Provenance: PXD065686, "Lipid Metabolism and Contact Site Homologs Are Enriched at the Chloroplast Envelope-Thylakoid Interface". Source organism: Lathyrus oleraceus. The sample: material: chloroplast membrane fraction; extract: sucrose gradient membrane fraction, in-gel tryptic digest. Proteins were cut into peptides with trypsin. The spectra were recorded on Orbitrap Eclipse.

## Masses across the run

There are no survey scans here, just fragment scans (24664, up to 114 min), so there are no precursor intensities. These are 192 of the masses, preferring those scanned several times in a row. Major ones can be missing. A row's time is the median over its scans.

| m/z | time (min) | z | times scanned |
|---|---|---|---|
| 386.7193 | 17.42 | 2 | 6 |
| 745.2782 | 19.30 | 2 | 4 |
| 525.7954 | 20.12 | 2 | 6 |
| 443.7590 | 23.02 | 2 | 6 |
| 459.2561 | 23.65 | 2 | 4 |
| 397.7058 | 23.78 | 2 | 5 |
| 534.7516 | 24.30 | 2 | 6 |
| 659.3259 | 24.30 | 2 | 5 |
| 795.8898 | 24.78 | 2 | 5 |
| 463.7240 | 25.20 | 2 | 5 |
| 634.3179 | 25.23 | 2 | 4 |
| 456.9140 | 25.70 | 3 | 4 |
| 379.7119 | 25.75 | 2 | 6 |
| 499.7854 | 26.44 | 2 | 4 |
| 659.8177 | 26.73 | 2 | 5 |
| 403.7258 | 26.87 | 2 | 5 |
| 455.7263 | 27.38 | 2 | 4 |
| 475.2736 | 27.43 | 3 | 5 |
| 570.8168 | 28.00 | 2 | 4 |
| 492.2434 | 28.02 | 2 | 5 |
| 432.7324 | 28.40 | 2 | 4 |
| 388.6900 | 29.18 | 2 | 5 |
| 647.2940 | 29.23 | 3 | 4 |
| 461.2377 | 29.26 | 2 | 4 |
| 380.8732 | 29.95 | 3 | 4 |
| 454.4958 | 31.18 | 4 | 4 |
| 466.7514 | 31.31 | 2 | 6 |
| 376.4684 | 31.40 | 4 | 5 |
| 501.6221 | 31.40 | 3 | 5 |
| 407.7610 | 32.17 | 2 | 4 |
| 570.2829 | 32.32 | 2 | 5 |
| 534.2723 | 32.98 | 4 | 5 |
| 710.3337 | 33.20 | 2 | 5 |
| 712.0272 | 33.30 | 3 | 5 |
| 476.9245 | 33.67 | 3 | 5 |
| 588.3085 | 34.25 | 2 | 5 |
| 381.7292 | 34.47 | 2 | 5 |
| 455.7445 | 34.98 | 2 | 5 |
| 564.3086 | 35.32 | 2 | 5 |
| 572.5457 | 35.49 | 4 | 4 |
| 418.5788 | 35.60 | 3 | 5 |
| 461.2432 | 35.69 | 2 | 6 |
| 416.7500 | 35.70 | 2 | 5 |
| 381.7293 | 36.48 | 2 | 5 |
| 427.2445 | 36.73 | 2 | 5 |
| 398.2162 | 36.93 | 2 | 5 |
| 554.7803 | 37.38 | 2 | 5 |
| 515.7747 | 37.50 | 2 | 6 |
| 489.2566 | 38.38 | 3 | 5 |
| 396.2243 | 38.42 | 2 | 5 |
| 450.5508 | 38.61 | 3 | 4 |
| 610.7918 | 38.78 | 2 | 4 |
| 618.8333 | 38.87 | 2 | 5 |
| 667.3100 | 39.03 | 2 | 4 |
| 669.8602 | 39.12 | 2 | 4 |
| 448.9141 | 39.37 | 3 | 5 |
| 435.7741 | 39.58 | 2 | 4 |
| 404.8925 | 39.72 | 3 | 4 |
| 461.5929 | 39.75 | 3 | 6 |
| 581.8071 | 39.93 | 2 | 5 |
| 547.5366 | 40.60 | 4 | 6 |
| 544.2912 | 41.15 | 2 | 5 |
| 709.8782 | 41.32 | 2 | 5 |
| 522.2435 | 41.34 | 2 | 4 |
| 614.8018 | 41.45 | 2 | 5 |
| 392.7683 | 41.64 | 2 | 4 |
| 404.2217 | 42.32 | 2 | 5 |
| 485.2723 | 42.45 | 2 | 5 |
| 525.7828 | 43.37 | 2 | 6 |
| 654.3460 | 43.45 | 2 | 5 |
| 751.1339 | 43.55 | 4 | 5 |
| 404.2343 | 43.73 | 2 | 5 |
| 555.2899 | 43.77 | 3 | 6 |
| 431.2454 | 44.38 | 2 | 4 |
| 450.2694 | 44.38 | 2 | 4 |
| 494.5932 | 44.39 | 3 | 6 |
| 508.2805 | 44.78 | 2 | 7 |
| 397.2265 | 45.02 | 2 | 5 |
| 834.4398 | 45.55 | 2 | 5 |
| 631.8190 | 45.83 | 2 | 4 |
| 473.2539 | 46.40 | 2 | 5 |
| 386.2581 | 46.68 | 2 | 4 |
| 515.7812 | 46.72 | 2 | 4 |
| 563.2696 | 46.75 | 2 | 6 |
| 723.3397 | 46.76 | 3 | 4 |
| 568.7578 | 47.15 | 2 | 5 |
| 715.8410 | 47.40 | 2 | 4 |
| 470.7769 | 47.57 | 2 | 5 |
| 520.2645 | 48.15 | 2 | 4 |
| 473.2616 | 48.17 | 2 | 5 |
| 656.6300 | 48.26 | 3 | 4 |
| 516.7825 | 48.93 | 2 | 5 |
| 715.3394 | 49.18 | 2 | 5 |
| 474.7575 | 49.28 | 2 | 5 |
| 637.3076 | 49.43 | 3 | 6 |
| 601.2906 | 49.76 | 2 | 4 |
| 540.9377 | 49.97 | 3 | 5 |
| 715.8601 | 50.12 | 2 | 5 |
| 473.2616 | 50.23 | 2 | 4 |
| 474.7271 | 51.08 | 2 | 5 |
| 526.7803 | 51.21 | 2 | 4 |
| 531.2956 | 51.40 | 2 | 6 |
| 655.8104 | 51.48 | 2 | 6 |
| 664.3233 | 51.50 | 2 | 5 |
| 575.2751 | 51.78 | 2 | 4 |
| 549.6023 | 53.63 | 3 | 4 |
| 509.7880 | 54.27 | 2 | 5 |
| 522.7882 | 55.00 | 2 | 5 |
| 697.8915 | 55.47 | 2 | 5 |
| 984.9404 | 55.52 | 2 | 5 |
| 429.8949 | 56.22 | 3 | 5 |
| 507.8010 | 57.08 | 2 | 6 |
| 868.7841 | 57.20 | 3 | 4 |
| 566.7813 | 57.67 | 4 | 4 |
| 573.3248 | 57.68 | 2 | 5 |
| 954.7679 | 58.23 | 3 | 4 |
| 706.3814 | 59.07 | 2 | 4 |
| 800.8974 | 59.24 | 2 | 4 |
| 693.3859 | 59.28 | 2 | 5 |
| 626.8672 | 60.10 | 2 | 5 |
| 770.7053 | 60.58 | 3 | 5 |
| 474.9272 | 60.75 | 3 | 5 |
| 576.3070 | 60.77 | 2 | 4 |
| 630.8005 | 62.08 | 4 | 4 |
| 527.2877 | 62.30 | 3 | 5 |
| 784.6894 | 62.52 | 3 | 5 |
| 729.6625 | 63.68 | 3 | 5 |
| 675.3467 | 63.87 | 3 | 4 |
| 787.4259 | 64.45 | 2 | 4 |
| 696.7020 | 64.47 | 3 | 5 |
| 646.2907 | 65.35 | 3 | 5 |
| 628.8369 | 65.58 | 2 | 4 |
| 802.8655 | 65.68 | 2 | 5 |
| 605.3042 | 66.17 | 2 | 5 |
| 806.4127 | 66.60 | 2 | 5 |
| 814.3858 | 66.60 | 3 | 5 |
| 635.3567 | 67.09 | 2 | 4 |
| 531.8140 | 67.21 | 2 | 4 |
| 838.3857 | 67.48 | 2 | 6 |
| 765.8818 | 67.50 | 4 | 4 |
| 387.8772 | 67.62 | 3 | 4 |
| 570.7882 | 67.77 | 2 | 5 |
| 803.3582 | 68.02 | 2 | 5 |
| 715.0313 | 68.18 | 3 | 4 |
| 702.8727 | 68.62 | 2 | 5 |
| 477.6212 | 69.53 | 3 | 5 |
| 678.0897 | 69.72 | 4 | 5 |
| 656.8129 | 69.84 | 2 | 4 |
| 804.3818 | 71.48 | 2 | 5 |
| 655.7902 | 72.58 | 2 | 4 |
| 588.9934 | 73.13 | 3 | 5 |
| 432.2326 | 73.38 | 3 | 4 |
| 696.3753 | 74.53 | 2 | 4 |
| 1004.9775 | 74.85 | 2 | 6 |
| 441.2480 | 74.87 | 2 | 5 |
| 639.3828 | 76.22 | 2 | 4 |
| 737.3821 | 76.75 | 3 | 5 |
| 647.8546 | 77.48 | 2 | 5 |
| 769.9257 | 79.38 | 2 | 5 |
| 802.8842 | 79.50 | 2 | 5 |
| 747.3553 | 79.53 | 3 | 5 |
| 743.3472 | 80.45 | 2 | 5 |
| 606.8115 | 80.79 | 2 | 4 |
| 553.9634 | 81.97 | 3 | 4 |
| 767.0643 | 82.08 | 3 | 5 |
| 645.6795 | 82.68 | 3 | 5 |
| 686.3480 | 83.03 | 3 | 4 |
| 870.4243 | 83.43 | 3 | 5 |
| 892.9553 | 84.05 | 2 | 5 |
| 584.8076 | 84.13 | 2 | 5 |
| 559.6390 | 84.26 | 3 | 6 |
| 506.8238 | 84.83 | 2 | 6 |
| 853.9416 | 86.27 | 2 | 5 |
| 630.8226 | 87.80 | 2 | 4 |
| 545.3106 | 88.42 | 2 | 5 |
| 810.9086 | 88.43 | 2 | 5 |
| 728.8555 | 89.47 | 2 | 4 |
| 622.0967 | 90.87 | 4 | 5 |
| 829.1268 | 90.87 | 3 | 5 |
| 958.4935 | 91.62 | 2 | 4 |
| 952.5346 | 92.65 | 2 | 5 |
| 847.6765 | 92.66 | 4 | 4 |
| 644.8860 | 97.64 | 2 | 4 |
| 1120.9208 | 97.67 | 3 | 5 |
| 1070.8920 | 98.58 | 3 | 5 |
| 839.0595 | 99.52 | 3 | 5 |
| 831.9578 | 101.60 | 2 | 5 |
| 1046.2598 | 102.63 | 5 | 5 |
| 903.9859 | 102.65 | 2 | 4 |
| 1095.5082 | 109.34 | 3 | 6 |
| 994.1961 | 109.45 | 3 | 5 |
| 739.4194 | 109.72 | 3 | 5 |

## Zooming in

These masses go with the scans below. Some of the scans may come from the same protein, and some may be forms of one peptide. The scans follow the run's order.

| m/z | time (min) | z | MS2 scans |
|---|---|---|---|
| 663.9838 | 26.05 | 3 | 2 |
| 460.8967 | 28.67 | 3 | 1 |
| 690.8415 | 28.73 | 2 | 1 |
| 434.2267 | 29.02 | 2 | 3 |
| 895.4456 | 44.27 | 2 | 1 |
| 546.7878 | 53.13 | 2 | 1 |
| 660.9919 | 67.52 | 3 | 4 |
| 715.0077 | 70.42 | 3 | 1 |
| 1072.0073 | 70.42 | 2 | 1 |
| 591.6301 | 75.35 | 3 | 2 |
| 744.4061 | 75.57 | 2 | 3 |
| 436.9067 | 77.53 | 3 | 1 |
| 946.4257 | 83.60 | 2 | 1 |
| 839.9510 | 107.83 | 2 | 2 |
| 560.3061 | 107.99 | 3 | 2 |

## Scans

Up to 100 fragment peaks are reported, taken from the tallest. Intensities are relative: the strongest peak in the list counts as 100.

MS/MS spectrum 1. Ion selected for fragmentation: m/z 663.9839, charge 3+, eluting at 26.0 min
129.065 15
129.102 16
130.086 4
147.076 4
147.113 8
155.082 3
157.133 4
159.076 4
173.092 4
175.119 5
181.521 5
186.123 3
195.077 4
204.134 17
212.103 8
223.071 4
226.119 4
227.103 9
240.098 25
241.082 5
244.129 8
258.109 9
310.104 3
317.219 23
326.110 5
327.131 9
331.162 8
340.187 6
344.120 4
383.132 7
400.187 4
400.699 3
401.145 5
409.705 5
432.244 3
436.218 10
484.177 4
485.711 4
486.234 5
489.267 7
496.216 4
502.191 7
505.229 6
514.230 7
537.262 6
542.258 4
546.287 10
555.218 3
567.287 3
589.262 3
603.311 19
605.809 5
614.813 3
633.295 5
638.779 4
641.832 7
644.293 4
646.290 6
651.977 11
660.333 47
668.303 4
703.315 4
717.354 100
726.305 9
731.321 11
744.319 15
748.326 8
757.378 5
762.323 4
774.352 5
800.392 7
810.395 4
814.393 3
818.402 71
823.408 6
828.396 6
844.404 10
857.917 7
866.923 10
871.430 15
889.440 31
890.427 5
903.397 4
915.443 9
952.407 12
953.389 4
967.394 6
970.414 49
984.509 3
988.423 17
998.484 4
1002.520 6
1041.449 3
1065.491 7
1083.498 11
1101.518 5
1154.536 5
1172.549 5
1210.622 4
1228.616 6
Best hit: unassigned

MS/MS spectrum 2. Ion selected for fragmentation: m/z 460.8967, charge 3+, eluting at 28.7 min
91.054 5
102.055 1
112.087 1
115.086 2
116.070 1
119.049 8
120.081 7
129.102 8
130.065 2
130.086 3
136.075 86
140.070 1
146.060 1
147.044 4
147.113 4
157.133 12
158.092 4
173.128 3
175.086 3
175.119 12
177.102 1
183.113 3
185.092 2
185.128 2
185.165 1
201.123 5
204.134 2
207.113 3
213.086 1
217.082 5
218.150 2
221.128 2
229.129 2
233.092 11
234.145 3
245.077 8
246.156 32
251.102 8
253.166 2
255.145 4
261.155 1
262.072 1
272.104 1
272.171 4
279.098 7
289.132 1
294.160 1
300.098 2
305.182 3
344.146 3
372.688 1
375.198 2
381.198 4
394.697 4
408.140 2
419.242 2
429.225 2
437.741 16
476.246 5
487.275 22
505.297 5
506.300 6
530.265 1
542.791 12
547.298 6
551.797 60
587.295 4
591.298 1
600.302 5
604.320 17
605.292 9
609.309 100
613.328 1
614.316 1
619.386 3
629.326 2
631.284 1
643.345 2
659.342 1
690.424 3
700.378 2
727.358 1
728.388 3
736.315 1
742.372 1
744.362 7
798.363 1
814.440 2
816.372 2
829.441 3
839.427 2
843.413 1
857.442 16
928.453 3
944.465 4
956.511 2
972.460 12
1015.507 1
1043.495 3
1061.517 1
Best hit: YDEVLRETEAR
Probability correct: 0.99
Assignments: [(102.055, "immonium E"), (112.087, "immonium R-NH3"), (136.075, "immonium Y"), (158.092, "y1-NH3"), (175.119, "y1"), (217.082, "DE-CO internal"), (229.129, "y2-NH3"), (245.077, "DE internal"), (246.156, "y2"), (251.102, "a2"), (279.098, "b2"), (344.146, "DEV internal"), (372.688, "y6-NH3(2+)"), (375.198, "y3"), (381.198, "y6(2+)"), (408.140, "b3"), (429.225, "y7-NH3(2+)"), (437.741, "y7(2+)"), (476.246, "y4"), (487.275, "y8(2+)"), (542.791, "y9-H2O(2+)"), (551.797, "y9(2+)"), (600.302, "y10-H2O(2+)"), (605.292, "y5"), (609.309, "y10(2+)"), (744.362, "y6-NH3"), (857.442, "y7-NH3"), (956.511, "y8-NH3")]

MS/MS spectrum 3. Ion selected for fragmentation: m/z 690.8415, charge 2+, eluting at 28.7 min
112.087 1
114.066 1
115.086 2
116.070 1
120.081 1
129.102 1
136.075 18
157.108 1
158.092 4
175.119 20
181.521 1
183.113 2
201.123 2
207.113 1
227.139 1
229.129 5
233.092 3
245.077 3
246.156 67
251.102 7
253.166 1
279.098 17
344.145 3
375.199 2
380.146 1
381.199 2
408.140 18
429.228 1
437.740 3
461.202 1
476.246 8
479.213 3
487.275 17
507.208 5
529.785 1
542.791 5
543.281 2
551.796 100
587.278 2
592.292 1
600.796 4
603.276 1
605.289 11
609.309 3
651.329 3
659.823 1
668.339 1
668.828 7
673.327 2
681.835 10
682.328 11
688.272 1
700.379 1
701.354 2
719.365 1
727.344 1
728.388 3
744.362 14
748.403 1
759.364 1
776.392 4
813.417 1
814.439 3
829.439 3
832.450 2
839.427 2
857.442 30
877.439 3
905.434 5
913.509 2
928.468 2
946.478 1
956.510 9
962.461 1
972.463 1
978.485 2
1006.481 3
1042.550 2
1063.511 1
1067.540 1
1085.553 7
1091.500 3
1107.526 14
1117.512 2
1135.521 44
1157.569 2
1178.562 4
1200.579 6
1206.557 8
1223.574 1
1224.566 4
Same neutral mass as scan 2, at another charge and at about the same time. The peaks in common include scan 2's y3, y4, y5, y6(2+), y7(2+), y8(2+), y9(2+) and y10(2+).
Best hit: YDEVLRETEAR
Probability correct: 0.99
Assignments: [(112.087, "immonium R-NH3"), (136.075, "immonium Y"), (157.108, "y1-H2O"), (158.092, "y1-NH3"), (175.119, "y1"), (229.129, "y2-NH3"), (245.077, "DE internal"), (246.156, "y2"), (251.102, "a2"), (279.098, "b2"), (344.145, "DEV internal"), (375.199, "y3"), (380.146, "a3"), (381.199, "y6(2+)"), (408.140, "b3"), (429.228, "y7-NH3(2+)"), (437.740, "y7(2+)"), (476.246, "y4"), (479.213, "a4"), (487.275, "y8(2+)"), (507.208, "b4"), (542.791, "y9-H2O(2+)"), (543.281, "y9-NH3(2+)"), (551.796, "y9(2+)"), (587.278, "y5-H2O"), (600.796, "y10-NH3(2+)"), (605.289, "y5"), (609.309, "y10(2+)"), (681.835, "prec-H2O(2+)"), (682.328, "prec-NH3(2+)"), (744.362, "y6-NH3"), (748.403, "a6"), (759.364, "b6-NH3"), (776.392, "b6"), (857.442, "y7-NH3"), (877.439, "a7"), (905.434, "b7"), (956.510, "y8-NH3"), (978.485, "a8"), (1006.481, "b8"), (1085.553, "y9-NH3"), (1107.526, "a9"), (1117.512, "b9-H2O"), (1135.521, "b9"), (1178.562, "a10"), (1200.579, "y10-NH3"), (1206.557, "b10")]

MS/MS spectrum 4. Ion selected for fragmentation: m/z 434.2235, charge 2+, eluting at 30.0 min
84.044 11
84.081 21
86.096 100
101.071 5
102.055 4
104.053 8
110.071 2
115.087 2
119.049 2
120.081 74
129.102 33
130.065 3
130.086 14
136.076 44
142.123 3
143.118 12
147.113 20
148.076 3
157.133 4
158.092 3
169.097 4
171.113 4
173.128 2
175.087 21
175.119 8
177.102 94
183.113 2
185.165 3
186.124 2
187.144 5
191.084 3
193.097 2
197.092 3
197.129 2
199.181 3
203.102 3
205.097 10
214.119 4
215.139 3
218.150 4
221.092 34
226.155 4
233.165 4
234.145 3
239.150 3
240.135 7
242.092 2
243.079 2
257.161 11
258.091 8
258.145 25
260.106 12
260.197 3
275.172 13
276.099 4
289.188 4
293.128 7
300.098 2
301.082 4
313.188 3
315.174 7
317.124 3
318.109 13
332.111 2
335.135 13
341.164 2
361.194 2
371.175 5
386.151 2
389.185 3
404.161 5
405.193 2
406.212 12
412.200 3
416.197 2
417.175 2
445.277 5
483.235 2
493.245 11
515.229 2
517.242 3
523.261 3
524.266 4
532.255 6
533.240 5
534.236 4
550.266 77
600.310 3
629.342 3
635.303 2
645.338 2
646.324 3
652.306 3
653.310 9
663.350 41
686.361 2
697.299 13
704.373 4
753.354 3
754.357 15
Best hit: GFIGSMQK
Probability correct: 0.99
Assignments: [(84.044, "immonium Q-NH3"), (84.081, "immonium K-NH3"), (86.096, "immonium L/I"), (101.071, "immonium Q"), (104.053, "immonium M"), (120.081, "immonium F"), (129.102, "y1-H2O"), (130.086, "y1-NH3"), (143.118, "IG-CO internal"), (147.113, "y1"), (171.113, "IG internal"), (177.102, "a2"), (205.097, "b2"), (257.161, "y2-H2O"), (258.091, "GSM-H2O internal"), (258.145, "y2-NH3"), (260.106, "MQ internal"), (275.172, "y2"), (276.099, "GSM internal"), (389.185, "y3-NH3"), (404.161, "GSMQ internal"), (406.212, "y3"), (493.245, "y4"), (532.255, "y5-H2O"), (533.240, "y5-NH3"), (550.266, "y5"), (645.338, "y6-H2O"), (646.324, "y6-NH3"), (663.350, "y6")]

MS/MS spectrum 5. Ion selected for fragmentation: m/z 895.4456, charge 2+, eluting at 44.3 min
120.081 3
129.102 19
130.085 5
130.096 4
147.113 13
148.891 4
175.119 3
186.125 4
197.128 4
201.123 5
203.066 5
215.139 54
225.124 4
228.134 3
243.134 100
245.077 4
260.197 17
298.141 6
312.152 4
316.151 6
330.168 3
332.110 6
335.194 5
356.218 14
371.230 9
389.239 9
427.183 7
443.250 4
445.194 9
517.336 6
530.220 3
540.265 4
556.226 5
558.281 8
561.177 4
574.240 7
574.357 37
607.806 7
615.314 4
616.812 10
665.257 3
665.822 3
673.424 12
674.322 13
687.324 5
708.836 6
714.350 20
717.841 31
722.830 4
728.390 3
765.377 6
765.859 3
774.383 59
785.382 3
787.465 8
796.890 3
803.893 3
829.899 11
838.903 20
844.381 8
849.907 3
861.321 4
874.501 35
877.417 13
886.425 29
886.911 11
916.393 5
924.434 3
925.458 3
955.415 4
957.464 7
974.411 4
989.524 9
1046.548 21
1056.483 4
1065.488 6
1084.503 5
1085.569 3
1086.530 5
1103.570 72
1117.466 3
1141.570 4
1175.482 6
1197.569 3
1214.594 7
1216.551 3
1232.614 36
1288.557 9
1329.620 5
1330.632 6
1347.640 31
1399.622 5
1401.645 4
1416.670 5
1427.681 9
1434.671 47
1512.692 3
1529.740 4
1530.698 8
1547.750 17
Best hit: IELSDEGGDSNVGKELK
Probability correct: 0.99
Assignments: [(129.102, "y1-H2O"), (130.085, "y1-NH3"), (147.113, "y1"), (186.125, "GK internal"), (201.123, "LS internal"), (203.066, "SD internal"), (215.139, "a2"), (225.124, "b2-H2O"), (243.134, "b2"), (245.077, "DE internal"), (260.197, "y2"), (298.141, "LSD-H2O internal"), (316.151, "LSD internal"), (330.168, "ELS internal"), (332.110, "SDE internal"), (356.218, "b3"), (371.230, "y3-H2O"), (389.239, "y3"), (443.250, "b4"), (445.194, "ELSD internal"), (517.336, "y4"), (540.265, "b5-H2O"), (558.281, "b5"), (574.357, "y5"), (607.806, "y12-H2O(2+)"), (616.812, "y12(2+)"), (673.424, "y6"), (674.322, "y13(2+)"), (687.324, "b6"), (708.836, "y14-H2O(2+)"), (717.841, "y14(2+)"), (765.377, "y15-H2O(2+)"), (765.859, "b15(2+)"), (774.383, "y15(2+)"), (787.465, "y7"), (829.899, "y16-H2O(2+)"), (838.903, "y16(2+)"), (874.501, "y8"), (916.393, "b9"), (989.524, "y9"), (1046.548, "y10"), (1085.569, "y11-H2O"), (1103.570, "y11"), (1117.466, "b11"), (1214.594, "y12-H2O"), (1232.614, "y12"), (1329.620, "y13-H2O"), (1330.632, "y13-H2O iso1"), (1347.640, "y13"), (1401.645, "b14"), (1416.670, "y14-H2O"), (1434.671, "y14"), (1512.692, "b15-H2O"), (1529.740, "y15-H2O"), (1530.698, "b15"), (1547.750, "y15")]

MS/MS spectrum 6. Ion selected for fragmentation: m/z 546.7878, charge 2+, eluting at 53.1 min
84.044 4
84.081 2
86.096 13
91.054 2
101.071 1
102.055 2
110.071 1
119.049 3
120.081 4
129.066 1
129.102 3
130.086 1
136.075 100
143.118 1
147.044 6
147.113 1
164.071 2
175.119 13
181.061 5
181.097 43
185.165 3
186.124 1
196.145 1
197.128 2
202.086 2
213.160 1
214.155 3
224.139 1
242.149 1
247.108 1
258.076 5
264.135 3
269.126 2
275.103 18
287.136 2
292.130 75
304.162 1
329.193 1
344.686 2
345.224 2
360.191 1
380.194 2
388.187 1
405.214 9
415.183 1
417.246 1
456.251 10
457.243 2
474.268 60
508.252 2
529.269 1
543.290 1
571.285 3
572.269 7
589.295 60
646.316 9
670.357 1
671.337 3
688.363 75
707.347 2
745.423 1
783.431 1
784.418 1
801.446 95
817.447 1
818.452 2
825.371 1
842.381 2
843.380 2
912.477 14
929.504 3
Best hit: YQIVN[Deamidated]GLER
Probability correct: 0.99
Assignments: [(84.044, "immonium E-H2O"), (86.096, "immonium L/I"), (101.071, "immonium Q"), (102.055, "immonium E"), (136.075, "immonium Y"), (175.119, "y1"), (185.165, "IV-CO internal"), (213.160, "IV internal"), (214.155, "QI-CO internal"), (242.149, "QI internal"), (264.135, "a2"), (275.103, "b2-NH3"), (287.136, "y2-NH3"), (292.130, "b2"), (304.162, "y2"), (344.686, "y6(2+)"), (388.187, "b3-NH3"), (405.214, "b3"), (415.183, "N[Deamidated]GLE internal"), (417.246, "y3"), (457.243, "y4-NH3"), (474.268, "y4"), (571.285, "y5-H2O"), (572.269, "y5-NH3"), (589.295, "y5"), (670.357, "y6-H2O"), (671.337, "y6-NH3"), (688.363, "y6"), (783.431, "y7-H2O"), (784.418, "y7-NH3"), (801.446, "y7"), (912.477, "y8-NH3"), (929.504, "y8")]

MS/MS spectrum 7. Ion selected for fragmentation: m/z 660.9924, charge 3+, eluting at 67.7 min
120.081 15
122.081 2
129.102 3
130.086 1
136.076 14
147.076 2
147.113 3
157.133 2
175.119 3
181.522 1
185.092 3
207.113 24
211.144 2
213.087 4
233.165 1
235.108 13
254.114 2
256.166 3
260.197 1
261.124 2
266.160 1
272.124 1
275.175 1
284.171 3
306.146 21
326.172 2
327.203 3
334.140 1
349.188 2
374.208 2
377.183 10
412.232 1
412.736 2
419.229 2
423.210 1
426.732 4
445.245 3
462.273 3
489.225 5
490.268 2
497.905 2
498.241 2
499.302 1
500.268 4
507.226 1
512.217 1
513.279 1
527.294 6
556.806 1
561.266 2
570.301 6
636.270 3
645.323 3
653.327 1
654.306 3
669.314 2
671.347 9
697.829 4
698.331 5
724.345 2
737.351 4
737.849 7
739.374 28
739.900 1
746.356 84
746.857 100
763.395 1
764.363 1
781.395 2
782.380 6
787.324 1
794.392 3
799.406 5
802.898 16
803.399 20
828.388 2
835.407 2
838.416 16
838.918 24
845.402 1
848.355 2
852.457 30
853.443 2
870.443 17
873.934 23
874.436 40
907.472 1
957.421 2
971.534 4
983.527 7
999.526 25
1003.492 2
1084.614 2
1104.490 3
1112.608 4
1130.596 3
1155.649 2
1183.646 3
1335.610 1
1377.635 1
Best hit: AYAALPSSVFEAERPGC[Carbamidomethyl]R
Probability correct: 0.99
Assignments: [(120.081, "immonium F"), (136.076, "immonium Y"), (175.119, "y1"), (207.113, "a2"), (235.108, "b2"), (254.114, "PSS-H2O internal"), (256.166, "AAL internal"), (272.124, "PSS internal"), (306.146, "b3"), (349.188, "a4"), (377.183, "b4"), (419.229, "YAAL internal"), (423.210, "y7(2+)"), (462.273, "a5"), (489.225, "y4"), (490.268, "b5"), (561.266, "y9(2+)"), (645.323, "y5"), (654.306, "y11(2+)"), (697.829, "y12(2+)"), (698.331, "y12(2+) iso1"), (737.351, "y13-H2O(2+)"), (737.849, "y13-NH3(2+)"), (746.356, "y13(2+)"), (746.857, "y13(2+) iso1"), (794.392, "y14-NH3(2+)"), (802.898, "y14(2+)"), (803.399, "y14(2+) iso1"), (828.388, "y7-NH3"), (838.416, "y15(2+)"), (838.918, "y15(2+) iso1"), (845.402, "y7"), (873.934, "y16(2+)"), (874.436, "y16(2+) iso1"), (957.421, "y8-NH3"), (1104.490, "y9-NH3"), (1377.635, "y12-NH3")]
Probably co-isolated: RGEALPDIFLAQTGTGAHK, 3+, precursor 661.35. Ions: y1 147.113, y2 284.171, y4 412.232, y5 513.279, b5 527.294, y6 570.301, y7 671.347, b7 739.374, y8 799.406, b8 852.457, y9 870.443, y10 983.527, b9 999.526, b10 1112.608, y11 1130.596, b11 1183.646

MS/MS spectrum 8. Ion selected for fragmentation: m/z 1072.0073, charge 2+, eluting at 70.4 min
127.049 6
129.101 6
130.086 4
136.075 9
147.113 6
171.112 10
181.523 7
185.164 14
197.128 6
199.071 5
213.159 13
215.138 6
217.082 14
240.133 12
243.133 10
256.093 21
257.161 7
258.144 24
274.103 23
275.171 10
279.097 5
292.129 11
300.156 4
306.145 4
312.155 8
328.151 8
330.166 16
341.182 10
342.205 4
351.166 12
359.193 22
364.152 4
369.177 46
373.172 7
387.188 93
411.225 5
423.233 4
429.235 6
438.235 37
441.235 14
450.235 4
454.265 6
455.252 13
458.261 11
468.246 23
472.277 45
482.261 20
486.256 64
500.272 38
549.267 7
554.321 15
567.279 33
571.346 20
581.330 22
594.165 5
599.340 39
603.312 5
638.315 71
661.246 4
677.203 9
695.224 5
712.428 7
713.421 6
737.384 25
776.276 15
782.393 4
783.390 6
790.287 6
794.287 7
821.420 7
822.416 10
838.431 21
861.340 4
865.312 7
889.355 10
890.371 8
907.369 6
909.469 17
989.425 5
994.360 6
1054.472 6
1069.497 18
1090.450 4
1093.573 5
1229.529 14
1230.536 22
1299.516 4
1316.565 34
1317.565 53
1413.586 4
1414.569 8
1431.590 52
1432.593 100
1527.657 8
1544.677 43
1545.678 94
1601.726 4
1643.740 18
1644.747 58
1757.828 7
Best hit: IGSEIVIDSC[Carbamidomethyl]C[Carbamidomethyl]ATVAEYQK
Probability correct: 0.99
Assignments: [(129.101, "y1-H2O"), (130.086, "y1-NH3"), (136.075, "immonium Y"), (147.113, "y1"), (171.112, "b2"), (185.164, "IV-CO internal"), (199.071, "SE-H2O internal"), (213.159, "IV internal"), (215.138, "EI-CO internal"), (217.082, "SE internal"), (240.133, "b3-H2O"), (243.133, "EI internal"), (256.093, "GSE-H2O internal"), (257.161, "y2-H2O"), (258.144, "b3"), (274.103, "GSE internal"), (275.171, "y2"), (292.129, "YQ internal"), (300.156, "VAE internal"), (312.155, "SEI-H2O internal"), (330.166, "SEI internal"), (342.205, "EIV internal"), (359.193, "a4"), (364.152, "AEY internal"), (369.177, "b4-H2O"), (387.188, "b4"), (429.235, "SEIV internal"), (438.235, "y3"), (472.277, "a5"), (482.261, "b5-H2O"), (500.272, "b5"), (549.267, "y4-H2O"), (567.279, "y4"), (571.346, "a6"), (581.330, "b6-H2O"), (599.340, "b6"), (638.315, "y5"), (712.428, "b7"), (737.384, "y6"), (838.431, "y7"), (909.469, "y8"), (1069.497, "y9"), (1229.529, "y10"), (1316.565, "y11"), (1317.565, "y11 iso1"), (1413.586, "y12-H2O"), (1414.569, "y12-NH3"), (1431.590, "y12"), (1527.657, "y13-NH3"), (1544.677, "y13"), (1643.740, "y14")]

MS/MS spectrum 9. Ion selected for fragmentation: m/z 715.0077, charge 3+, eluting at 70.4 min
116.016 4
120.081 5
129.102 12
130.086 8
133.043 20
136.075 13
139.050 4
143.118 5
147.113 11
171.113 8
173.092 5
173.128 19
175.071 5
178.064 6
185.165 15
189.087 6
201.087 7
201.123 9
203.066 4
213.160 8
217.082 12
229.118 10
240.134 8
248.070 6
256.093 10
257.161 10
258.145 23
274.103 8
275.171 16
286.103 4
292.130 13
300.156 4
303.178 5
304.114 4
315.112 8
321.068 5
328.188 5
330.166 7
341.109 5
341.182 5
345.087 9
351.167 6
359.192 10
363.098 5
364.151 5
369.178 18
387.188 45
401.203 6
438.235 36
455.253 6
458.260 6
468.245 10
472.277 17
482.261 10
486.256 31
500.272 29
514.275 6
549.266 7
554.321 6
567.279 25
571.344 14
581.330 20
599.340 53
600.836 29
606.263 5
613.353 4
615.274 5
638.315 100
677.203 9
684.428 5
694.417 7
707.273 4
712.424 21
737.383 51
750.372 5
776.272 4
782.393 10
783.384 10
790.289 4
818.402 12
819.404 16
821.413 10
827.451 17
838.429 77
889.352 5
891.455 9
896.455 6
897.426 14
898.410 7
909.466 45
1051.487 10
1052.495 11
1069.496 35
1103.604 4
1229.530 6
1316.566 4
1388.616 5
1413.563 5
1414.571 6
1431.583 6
The same neutral mass as scan 8, in a different charge state and at about the same time. Shared peaks include scan 8's y5, y6, y7, y8, y9, y10, y11 and y12.
Best hit: IGSEIVIDSC[Carbamidomethyl]C[Carbamidomethyl]ATVAEYQK
Probability correct: 0.99
Assignments: [(129.102, "y1-H2O"), (130.086, "y1-NH3"), (133.043, "immonium C(cam)"), (136.075, "immonium Y"), (143.118, "a2"), (147.113, "y1"), (171.113, "b2"), (173.092, "AT internal"), (173.128, "TV-CO internal"), (175.071, "DS-CO internal"), (185.165, "IV-CO internal"), (189.087, "SE-CO internal"), (201.087, "AE internal"), (201.123, "TV internal"), (203.066, "DS internal"), (213.160, "IV internal"), (217.082, "SE internal"), (229.118, "ID internal"), (240.134, "b3-H2O"), (248.070, "SC[Carbamidomethyl] internal"), (256.093, "GSE-H2O internal"), (257.161, "y2-H2O"), (258.145, "b3"), (274.103, "GSE internal"), (275.171, "y2"), (292.130, "YQ internal"), (300.156, "VAE internal"), (321.068, "C[Carbamidomethyl]C[Carbamidomethyl] internal"), (328.188, "VID internal"), (330.166, "SEI internal"), (345.087, "DSC[Carbamidomethyl]-H2O internal"), (359.192, "a4"), (363.098, "DSC[Carbamidomethyl] internal"), (364.151, "AEY internal"), (369.178, "b4-H2O"), (387.188, "b4"), (401.203, "TVAE internal"), (438.235, "y3"), (472.277, "a5"), (482.261, "b5-H2O"), (500.272, "b5"), (549.266, "y4-H2O"), (567.279, "y4"), (571.344, "a6"), (581.330, "b6-H2O"), (599.340, "b6"), (606.263, "y10-H2O(2+)"), (615.274, "y10(2+)"), (638.315, "y5"), (684.428, "a7"), (694.417, "b7-H2O"), (712.424, "b7"), (737.383, "y6"), (827.451, "b8"), (838.429, "y7"), (891.455, "y8-H2O"), (909.466, "y8"), (1051.487, "y9-H2O"), (1052.495, "y9-H2O iso1"), (1069.496, "y9"), (1229.530, "y10"), (1316.566, "y11"), (1388.616, "b13-H2O"), (1414.571, "y12-NH3"), (1431.583, "y12")]

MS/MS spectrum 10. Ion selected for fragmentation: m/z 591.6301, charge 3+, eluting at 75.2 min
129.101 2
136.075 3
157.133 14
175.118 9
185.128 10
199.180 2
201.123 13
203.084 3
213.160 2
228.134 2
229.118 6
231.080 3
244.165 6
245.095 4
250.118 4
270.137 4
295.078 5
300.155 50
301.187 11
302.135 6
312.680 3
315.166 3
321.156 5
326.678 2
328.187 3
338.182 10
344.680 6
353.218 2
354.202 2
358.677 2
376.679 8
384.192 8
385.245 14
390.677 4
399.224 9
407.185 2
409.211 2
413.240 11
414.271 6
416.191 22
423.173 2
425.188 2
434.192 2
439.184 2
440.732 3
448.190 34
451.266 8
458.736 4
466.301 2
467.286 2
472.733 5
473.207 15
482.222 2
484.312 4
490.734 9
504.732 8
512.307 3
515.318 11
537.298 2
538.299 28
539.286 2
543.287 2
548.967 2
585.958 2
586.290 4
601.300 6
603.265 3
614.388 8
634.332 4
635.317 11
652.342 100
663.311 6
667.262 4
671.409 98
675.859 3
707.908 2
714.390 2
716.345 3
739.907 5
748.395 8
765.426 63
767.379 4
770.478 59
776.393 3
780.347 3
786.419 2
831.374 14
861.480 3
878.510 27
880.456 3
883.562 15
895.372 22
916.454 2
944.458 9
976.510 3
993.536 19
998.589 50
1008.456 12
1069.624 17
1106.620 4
Best hit: no reliable match
Part of the spectrum fits: LADLVGVTLGPK, 2+, precursor 591.86. Ions: b2 185.128, y2 244.165, b3 300.155, y3 301.187, b4 413.240, y4 414.271, b5 512.307, y5 515.318, y6 614.388, y7 671.409, y8 770.478, y9 883.562, y10 998.589, y11 1069.624

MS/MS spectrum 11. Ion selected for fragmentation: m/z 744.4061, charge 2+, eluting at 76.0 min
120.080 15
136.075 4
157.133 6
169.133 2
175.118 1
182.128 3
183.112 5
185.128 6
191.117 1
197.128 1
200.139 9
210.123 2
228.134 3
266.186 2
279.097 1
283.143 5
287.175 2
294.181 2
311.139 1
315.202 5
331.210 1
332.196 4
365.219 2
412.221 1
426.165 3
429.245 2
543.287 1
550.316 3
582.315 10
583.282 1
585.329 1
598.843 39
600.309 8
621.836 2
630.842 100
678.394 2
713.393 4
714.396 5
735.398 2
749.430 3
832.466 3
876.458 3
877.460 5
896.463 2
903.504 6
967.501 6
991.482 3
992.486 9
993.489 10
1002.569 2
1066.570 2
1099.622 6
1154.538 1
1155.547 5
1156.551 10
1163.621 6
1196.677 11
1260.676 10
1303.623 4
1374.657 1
Best hit: QVPPVAM[Oxidation]AFTVGVR
Probability correct: 0.99
Assignments: [(120.080, "immonium F"), (169.133, "VP-CO internal"), (175.118, "y1"), (197.128, "VP internal"), (200.139, "a2"), (210.123, "b2-H2O"), (228.134, "b2"), (294.181, "VPP internal"), (331.210, "y3"), (365.219, "PPVA internal"), (550.316, "y11-CH4SO(2+)"), (582.315, "y11(2+)"), (598.843, "y12-CH4SO(2+)"), (621.836, "y12-H2O(2+)"), (630.842, "y12(2+)"), (678.394, "y6"), (735.398, "prec-H2O(2+)"), (749.430, "y7"), (832.466, "y8-CH4SO"), (896.463, "y8"), (903.504, "y9-CH4SO"), (967.501, "y9"), (1002.569, "y10-CH4SO"), (1066.570, "y10"), (1099.622, "y11-CH4SO"), (1163.621, "y11"), (1196.677, "y12-CH4SO"), (1260.676, "y12")]

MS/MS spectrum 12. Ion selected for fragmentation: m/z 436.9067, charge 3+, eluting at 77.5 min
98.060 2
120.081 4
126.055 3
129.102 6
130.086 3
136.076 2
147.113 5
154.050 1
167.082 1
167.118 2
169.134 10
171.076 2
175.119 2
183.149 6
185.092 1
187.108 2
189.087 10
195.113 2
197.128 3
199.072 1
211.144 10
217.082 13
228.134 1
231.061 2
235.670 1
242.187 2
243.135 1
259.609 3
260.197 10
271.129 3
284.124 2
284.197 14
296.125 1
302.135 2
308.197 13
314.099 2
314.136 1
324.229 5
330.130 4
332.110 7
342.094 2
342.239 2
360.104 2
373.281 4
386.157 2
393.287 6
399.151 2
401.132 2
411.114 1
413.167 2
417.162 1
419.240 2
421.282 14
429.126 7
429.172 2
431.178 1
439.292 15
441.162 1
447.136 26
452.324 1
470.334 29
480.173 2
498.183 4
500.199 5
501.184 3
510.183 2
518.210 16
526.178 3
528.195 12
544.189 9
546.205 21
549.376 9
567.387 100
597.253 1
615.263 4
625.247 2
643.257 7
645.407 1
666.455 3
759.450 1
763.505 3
Best hit: SEDDVPVPPLLK
Probability correct: 0.99
Assignments: [(129.102, "y1-H2O"), (130.086, "y1-NH3"), (147.113, "y1"), (167.118, "PP-CO internal"), (169.134, "VP-CO internal"), (183.149, "PL-CO internal"), (189.087, "a2"), (195.113, "PP internal"), (197.128, "VP internal"), (199.072, "b2-H2O"), (211.144, "PL internal"), (217.082, "b2"), (231.061, "DD internal"), (235.670, "y4(2+)"), (242.187, "y2-H2O"), (260.197, "y2"), (284.197, "y5(2+)"), (308.197, "PPL internal"), (314.099, "b3-H2O"), (324.229, "PLL internal"), (330.130, "DDV internal"), (332.110, "b3"), (342.094, "EDD-H2O internal"), (360.104, "EDD internal"), (373.281, "y3"), (421.282, "PPLL internal"), (429.126, "b4-H2O"), (447.136, "b4"), (452.324, "y4-H2O"), (470.334, "y4"), (518.210, "a5"), (528.195, "b5-H2O"), (546.205, "b5"), (567.387, "y5"), (615.263, "a6"), (625.247, "b6-H2O"), (643.257, "b6"), (666.455, "y6"), (763.505, "y7")]

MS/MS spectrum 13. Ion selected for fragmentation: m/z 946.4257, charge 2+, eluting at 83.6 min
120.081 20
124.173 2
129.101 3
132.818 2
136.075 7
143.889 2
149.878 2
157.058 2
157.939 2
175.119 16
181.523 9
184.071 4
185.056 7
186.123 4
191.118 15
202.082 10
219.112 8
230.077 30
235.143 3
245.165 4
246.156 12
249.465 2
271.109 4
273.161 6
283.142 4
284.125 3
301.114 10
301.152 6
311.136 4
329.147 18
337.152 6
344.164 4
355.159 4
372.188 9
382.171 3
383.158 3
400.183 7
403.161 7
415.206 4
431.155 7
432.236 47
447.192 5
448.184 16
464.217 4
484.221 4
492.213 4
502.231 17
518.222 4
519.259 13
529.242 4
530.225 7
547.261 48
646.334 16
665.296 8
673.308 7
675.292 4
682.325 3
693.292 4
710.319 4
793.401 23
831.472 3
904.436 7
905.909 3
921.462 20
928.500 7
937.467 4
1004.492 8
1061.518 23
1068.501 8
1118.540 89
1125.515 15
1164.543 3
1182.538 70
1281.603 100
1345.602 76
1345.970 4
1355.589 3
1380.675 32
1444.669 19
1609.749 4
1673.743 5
Best hit: FAN[Deamidated]NVYGGM[Oxidation]QFVDWAR
Probability correct: 0.65
Could also be: FANN[Deamidated]VYGGM[Oxidation]QFVDWAR (prob. 0.30)
Assignments for the first candidate: [(120.081, "immonium F"), (136.075, "immonium Y"), (175.119, "y1"), (191.118, "a2"), (202.082, "N[Deamidated]N-CO internal"), (219.112, "b2"), (230.077, "N[Deamidated]N internal"), (246.156, "y2"), (301.114, "AN[Deamidated]N internal"), (329.147, "N[Deamidated]NV internal"), (400.183, "AN[Deamidated]NV internal"), (415.206, "y3-NH3"), (431.155, "b4-NH3"), (432.236, "y3"), (448.184, "b4"), (492.213, "N[Deamidated]NVY internal"), (519.259, "a5"), (529.242, "b5-H2O"), (530.225, "b5-NH3"), (547.261, "b5"), (646.334, "y5"), (673.308, "y11(2+)"), (682.325, "a6"), (693.292, "b6-NH3"), (710.319, "b6"), (793.401, "y6"), (904.436, "y7-NH3"), (921.462, "y7"), (1004.492, "y8-CH4SO"), (1061.518, "y9-CH4SO"), (1068.501, "y8"), (1118.540, "y10-CH4SO"), (1125.515, "y9"), (1164.543, "y10-H2O"), (1182.538, "y10"), (1281.603, "y11-CH4SO"), (1345.602, "b12"), (1380.675, "y12-CH4SO"), (1444.669, "y12"), (1609.749, "y14-CH4SO"), (1673.743, "y14")]

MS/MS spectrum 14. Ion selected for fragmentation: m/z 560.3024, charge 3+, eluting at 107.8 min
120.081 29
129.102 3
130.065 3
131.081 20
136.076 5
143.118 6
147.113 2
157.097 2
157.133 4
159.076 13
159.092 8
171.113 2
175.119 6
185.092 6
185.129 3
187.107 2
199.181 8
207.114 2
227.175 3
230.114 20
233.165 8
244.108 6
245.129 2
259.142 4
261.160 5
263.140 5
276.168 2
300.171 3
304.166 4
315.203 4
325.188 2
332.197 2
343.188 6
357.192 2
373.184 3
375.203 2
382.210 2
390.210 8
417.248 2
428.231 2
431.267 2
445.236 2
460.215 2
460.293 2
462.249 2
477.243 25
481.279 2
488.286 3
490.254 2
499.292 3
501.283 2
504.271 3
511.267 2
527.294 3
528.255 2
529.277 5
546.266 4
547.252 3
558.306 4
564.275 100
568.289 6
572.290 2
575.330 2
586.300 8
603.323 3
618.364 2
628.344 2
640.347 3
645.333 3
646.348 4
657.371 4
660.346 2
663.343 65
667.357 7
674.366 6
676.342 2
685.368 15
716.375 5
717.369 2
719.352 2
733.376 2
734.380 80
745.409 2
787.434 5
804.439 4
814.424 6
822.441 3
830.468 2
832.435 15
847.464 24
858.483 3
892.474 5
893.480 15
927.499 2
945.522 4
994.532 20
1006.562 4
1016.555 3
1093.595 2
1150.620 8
Best hit: SAALWGVFLAVSSNTR
Probability correct: 0.99
Assignments: [(120.081, "immonium F"), (129.102, "GV-CO internal"), (131.081, "a2"), (143.118, "AV-CO internal"), (157.097, "GV internal"), (157.133, "AL-CO internal"), (159.076, "b2"), (159.092, "immonium W"), (171.113, "AV internal"), (175.119, "y1"), (185.129, "AL internal"), (187.107, "VS internal"), (230.114, "b3"), (233.165, "FL-CO internal"), (244.108, "WG internal"), (259.142, "y2-NH3"), (261.160, "FL internal"), (276.168, "y2"), (300.171, "LW internal"), (304.166, "GVF internal"), (325.188, "b4-H2O"), (332.197, "FLA internal"), (357.192, "LWG internal"), (373.184, "y3-NH3"), (390.210, "y3"), (417.248, "GVFL internal"), (428.231, "ALWG internal"), (431.267, "VFLA internal"), (460.215, "y4-NH3"), (477.243, "y4"), (501.283, "a5"), (511.267, "b5-H2O"), (529.277, "b5"), (546.266, "y5-H2O"), (547.252, "y5-NH3"), (558.306, "a6"), (564.275, "y5"), (568.289, "b6-H2O"), (586.300, "b6"), (645.333, "y6-H2O"), (657.371, "a7"), (660.346, "y12-NH3(2+)"), (663.343, "y6"), (667.357, "b7-H2O"), (685.368, "b7"), (716.375, "y7-H2O"), (734.380, "y7"), (787.434, "y15-H2O(2+)"), (804.439, "a8"), (814.424, "b8-H2O"), (832.435, "b8"), (847.464, "y8"), (945.522, "b9"), (994.532, "y9"), (1016.555, "b10"), (1093.595, "y10"), (1150.620, "y11")]

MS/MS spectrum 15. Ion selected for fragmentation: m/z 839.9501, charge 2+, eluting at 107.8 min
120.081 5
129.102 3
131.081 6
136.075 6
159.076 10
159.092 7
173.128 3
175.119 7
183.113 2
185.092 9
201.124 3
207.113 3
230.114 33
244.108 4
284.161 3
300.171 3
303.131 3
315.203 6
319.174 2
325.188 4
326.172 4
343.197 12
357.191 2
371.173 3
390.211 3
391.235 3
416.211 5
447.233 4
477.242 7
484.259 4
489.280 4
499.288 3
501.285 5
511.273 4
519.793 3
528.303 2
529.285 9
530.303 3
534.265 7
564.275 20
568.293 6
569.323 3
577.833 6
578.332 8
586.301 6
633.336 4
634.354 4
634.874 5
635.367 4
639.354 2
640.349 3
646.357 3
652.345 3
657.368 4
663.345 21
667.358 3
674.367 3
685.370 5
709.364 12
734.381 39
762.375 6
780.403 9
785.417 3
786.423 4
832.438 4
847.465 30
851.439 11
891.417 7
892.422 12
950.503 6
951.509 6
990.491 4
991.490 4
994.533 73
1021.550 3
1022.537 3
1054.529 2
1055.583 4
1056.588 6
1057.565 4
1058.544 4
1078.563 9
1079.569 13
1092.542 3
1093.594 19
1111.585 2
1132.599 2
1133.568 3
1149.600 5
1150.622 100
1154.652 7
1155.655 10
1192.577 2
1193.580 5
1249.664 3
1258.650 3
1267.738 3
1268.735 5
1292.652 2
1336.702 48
The same neutral mass as scan 14, in a different charge state and at about the same time. Recurring here: that scan's y4, y5, y6, y7, y8, y9, y10 and y11.
Best hit: SAALWGVFLAVSSNTR
Probability correct: 0.99
Assignments: [(120.081, "immonium F"), (131.081, "a2"), (159.076, "b2"), (159.092, "immonium W"), (175.119, "y1"), (230.114, "b3"), (244.108, "WG internal"), (300.171, "LW internal"), (303.131, "SNT internal"), (315.203, "a4"), (325.188, "b4-H2O"), (343.197, "b4"), (357.191, "LWG internal"), (390.211, "y3"), (477.242, "y4"), (511.273, "b5-H2O"), (564.275, "y5"), (568.293, "b6-H2O"), (586.301, "b6"), (663.345, "y6"), (667.358, "b7-H2O"), (685.370, "b7"), (734.381, "y7"), (832.438, "b8"), (847.465, "y8"), (994.533, "y9"), (1093.594, "y10"), (1150.622, "y11"), (1336.702, "y12")]
Probably co-isolated: LSSPARLATSAVIVAGAVAAGYGLGSR, 3+, precursor 839.14. Ions: b2 201.124, y3 319.174, y5 489.280, y6 652.345, y7 709.364, y8 780.403, y9 851.439, y10 950.503, y11 1021.550, b11 1055.583, y12 1078.563, y13 1149.600, b12 1154.652, b13 1267.738

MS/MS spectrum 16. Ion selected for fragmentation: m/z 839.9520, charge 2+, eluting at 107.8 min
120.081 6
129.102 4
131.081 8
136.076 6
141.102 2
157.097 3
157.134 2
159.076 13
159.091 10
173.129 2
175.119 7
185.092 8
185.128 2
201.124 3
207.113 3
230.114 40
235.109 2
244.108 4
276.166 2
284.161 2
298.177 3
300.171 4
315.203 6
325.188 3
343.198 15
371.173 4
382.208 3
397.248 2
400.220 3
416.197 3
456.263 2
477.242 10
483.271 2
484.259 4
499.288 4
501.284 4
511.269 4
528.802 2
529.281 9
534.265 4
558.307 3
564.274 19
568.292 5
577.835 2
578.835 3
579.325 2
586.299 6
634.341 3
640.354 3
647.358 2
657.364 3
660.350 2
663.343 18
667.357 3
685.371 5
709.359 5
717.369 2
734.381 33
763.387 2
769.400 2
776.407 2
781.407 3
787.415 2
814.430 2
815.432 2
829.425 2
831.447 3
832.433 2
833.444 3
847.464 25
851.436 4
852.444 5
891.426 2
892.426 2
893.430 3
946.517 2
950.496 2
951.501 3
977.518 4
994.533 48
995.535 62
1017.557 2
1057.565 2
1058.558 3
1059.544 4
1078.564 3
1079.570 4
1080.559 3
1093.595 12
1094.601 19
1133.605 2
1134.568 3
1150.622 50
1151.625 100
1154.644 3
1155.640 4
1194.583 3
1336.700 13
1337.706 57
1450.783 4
Same precursor as scan 15 and at about the same time. Shared peaks include scan 15's y5, y6, y7, y8, y9, y10, y11 and y12.
Best hit: SAALWGVFLAVSSNTR
Probability correct: 0.99
Assignments: [(120.081, "immonium F"), (129.102, "GV-CO internal"), (131.081, "a2"), (157.097, "GV internal"), (157.134, "AL-CO internal"), (159.076, "b2"), (159.091, "immonium W"), (175.119, "y1"), (185.128, "AL internal"), (230.114, "b3"), (244.108, "WG internal"), (276.166, "y2"), (300.171, "LW internal"), (315.203, "a4"), (325.188, "b4-H2O"), (343.198, "b4"), (456.263, "LWGV internal"), (477.242, "y4"), (501.284, "a5"), (511.269, "b5-H2O"), (529.281, "b5"), (558.307, "a6"), (564.274, "y5"), (568.292, "b6-H2O"), (586.299, "b6"), (663.343, "y6"), (667.357, "b7-H2O"), (685.371, "b7"), (734.381, "y7"), (814.430, "b8-H2O"), (815.432, "b8-H2O iso1"), (832.433, "b8"), (847.464, "y8"), (994.533, "y9"), (1093.595, "y10"), (1133.605, "y11-NH3"), (1150.622, "y11"), (1336.700, "y12")]

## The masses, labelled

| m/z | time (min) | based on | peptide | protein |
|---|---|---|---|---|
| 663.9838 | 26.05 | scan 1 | no label | - |
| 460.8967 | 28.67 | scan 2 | YDEVLRETEAR | Protein RETICULATA, chloroplastic (A0A9D4Y2F9) |
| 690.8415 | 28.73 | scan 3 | YDEVLRETEAR | Protein RETICULATA, chloroplastic (A0A9D4Y2F9) |
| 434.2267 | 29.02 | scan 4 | GFIGSMQK | Protein RETICULATA, chloroplastic (A0A9D4Y2F9) |
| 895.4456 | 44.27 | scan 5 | IELSDEGGDSNVGKELK | Protein RETICULATA, chloroplastic (A0A9D4Y2F9) |
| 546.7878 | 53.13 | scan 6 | YQIVN[Deamidated]GLER | Protein RETICULATA, chloroplastic (A0A9D4Y2F9) |
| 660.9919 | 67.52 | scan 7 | AYAALPSSVFEAERPGC[Carbamidomethyl]R | Protein RETICULATA, chloroplastic (A0A9D4Y2F9) |
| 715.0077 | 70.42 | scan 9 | IGSEIVIDSC[Carbamidomethyl]C[Carbamidomethyl]ATVAEYQK | Protein RETICULATA, chloroplastic (A0A9D4Y2F9) |
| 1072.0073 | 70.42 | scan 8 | IGSEIVIDSC[Carbamidomethyl]C[Carbamidomethyl]ATVAEYQK | Protein RETICULATA, chloroplastic (A0A9D4Y2F9) |
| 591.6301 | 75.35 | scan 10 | no label | - |
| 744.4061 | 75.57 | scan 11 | QVPPVAM[Oxidation]AFTVGVR | Protein RETICULATA, chloroplastic (A0A9D4Y2F9) |
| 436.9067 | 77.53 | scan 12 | SEDDVPVPPLLK | Protein RETICULATA, chloroplastic (A0A9D4Y2F9) |
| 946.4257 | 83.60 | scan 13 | FAN[Deamidated]NVYGGM[Oxidation]QFVDWAR (site uncertain) | Protein RETICULATA, chloroplastic (A0A9D4Y2F9) |
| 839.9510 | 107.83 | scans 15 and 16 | SAALWGVFLAVSSNTR | Protein RETICULATA, chloroplastic (A0A9D4Y2F9) |
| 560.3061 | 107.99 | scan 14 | SAALWGVFLAVSSNTR | Protein RETICULATA, chloroplastic (A0A9D4Y2F9) |

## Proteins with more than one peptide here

- Scans 2, 3, 4, 5, 6, 7, 8, 9, 11, 12, 13, 14, 15 and 16: 10 peptides of Protein RETICULATA, chloroplastic (KIW84_034296, A0A9D4Y2F9). These scans cover residues 89-105, 166-176, 235-253, 297-322, 367-403 and 413-442 of its 447 residues.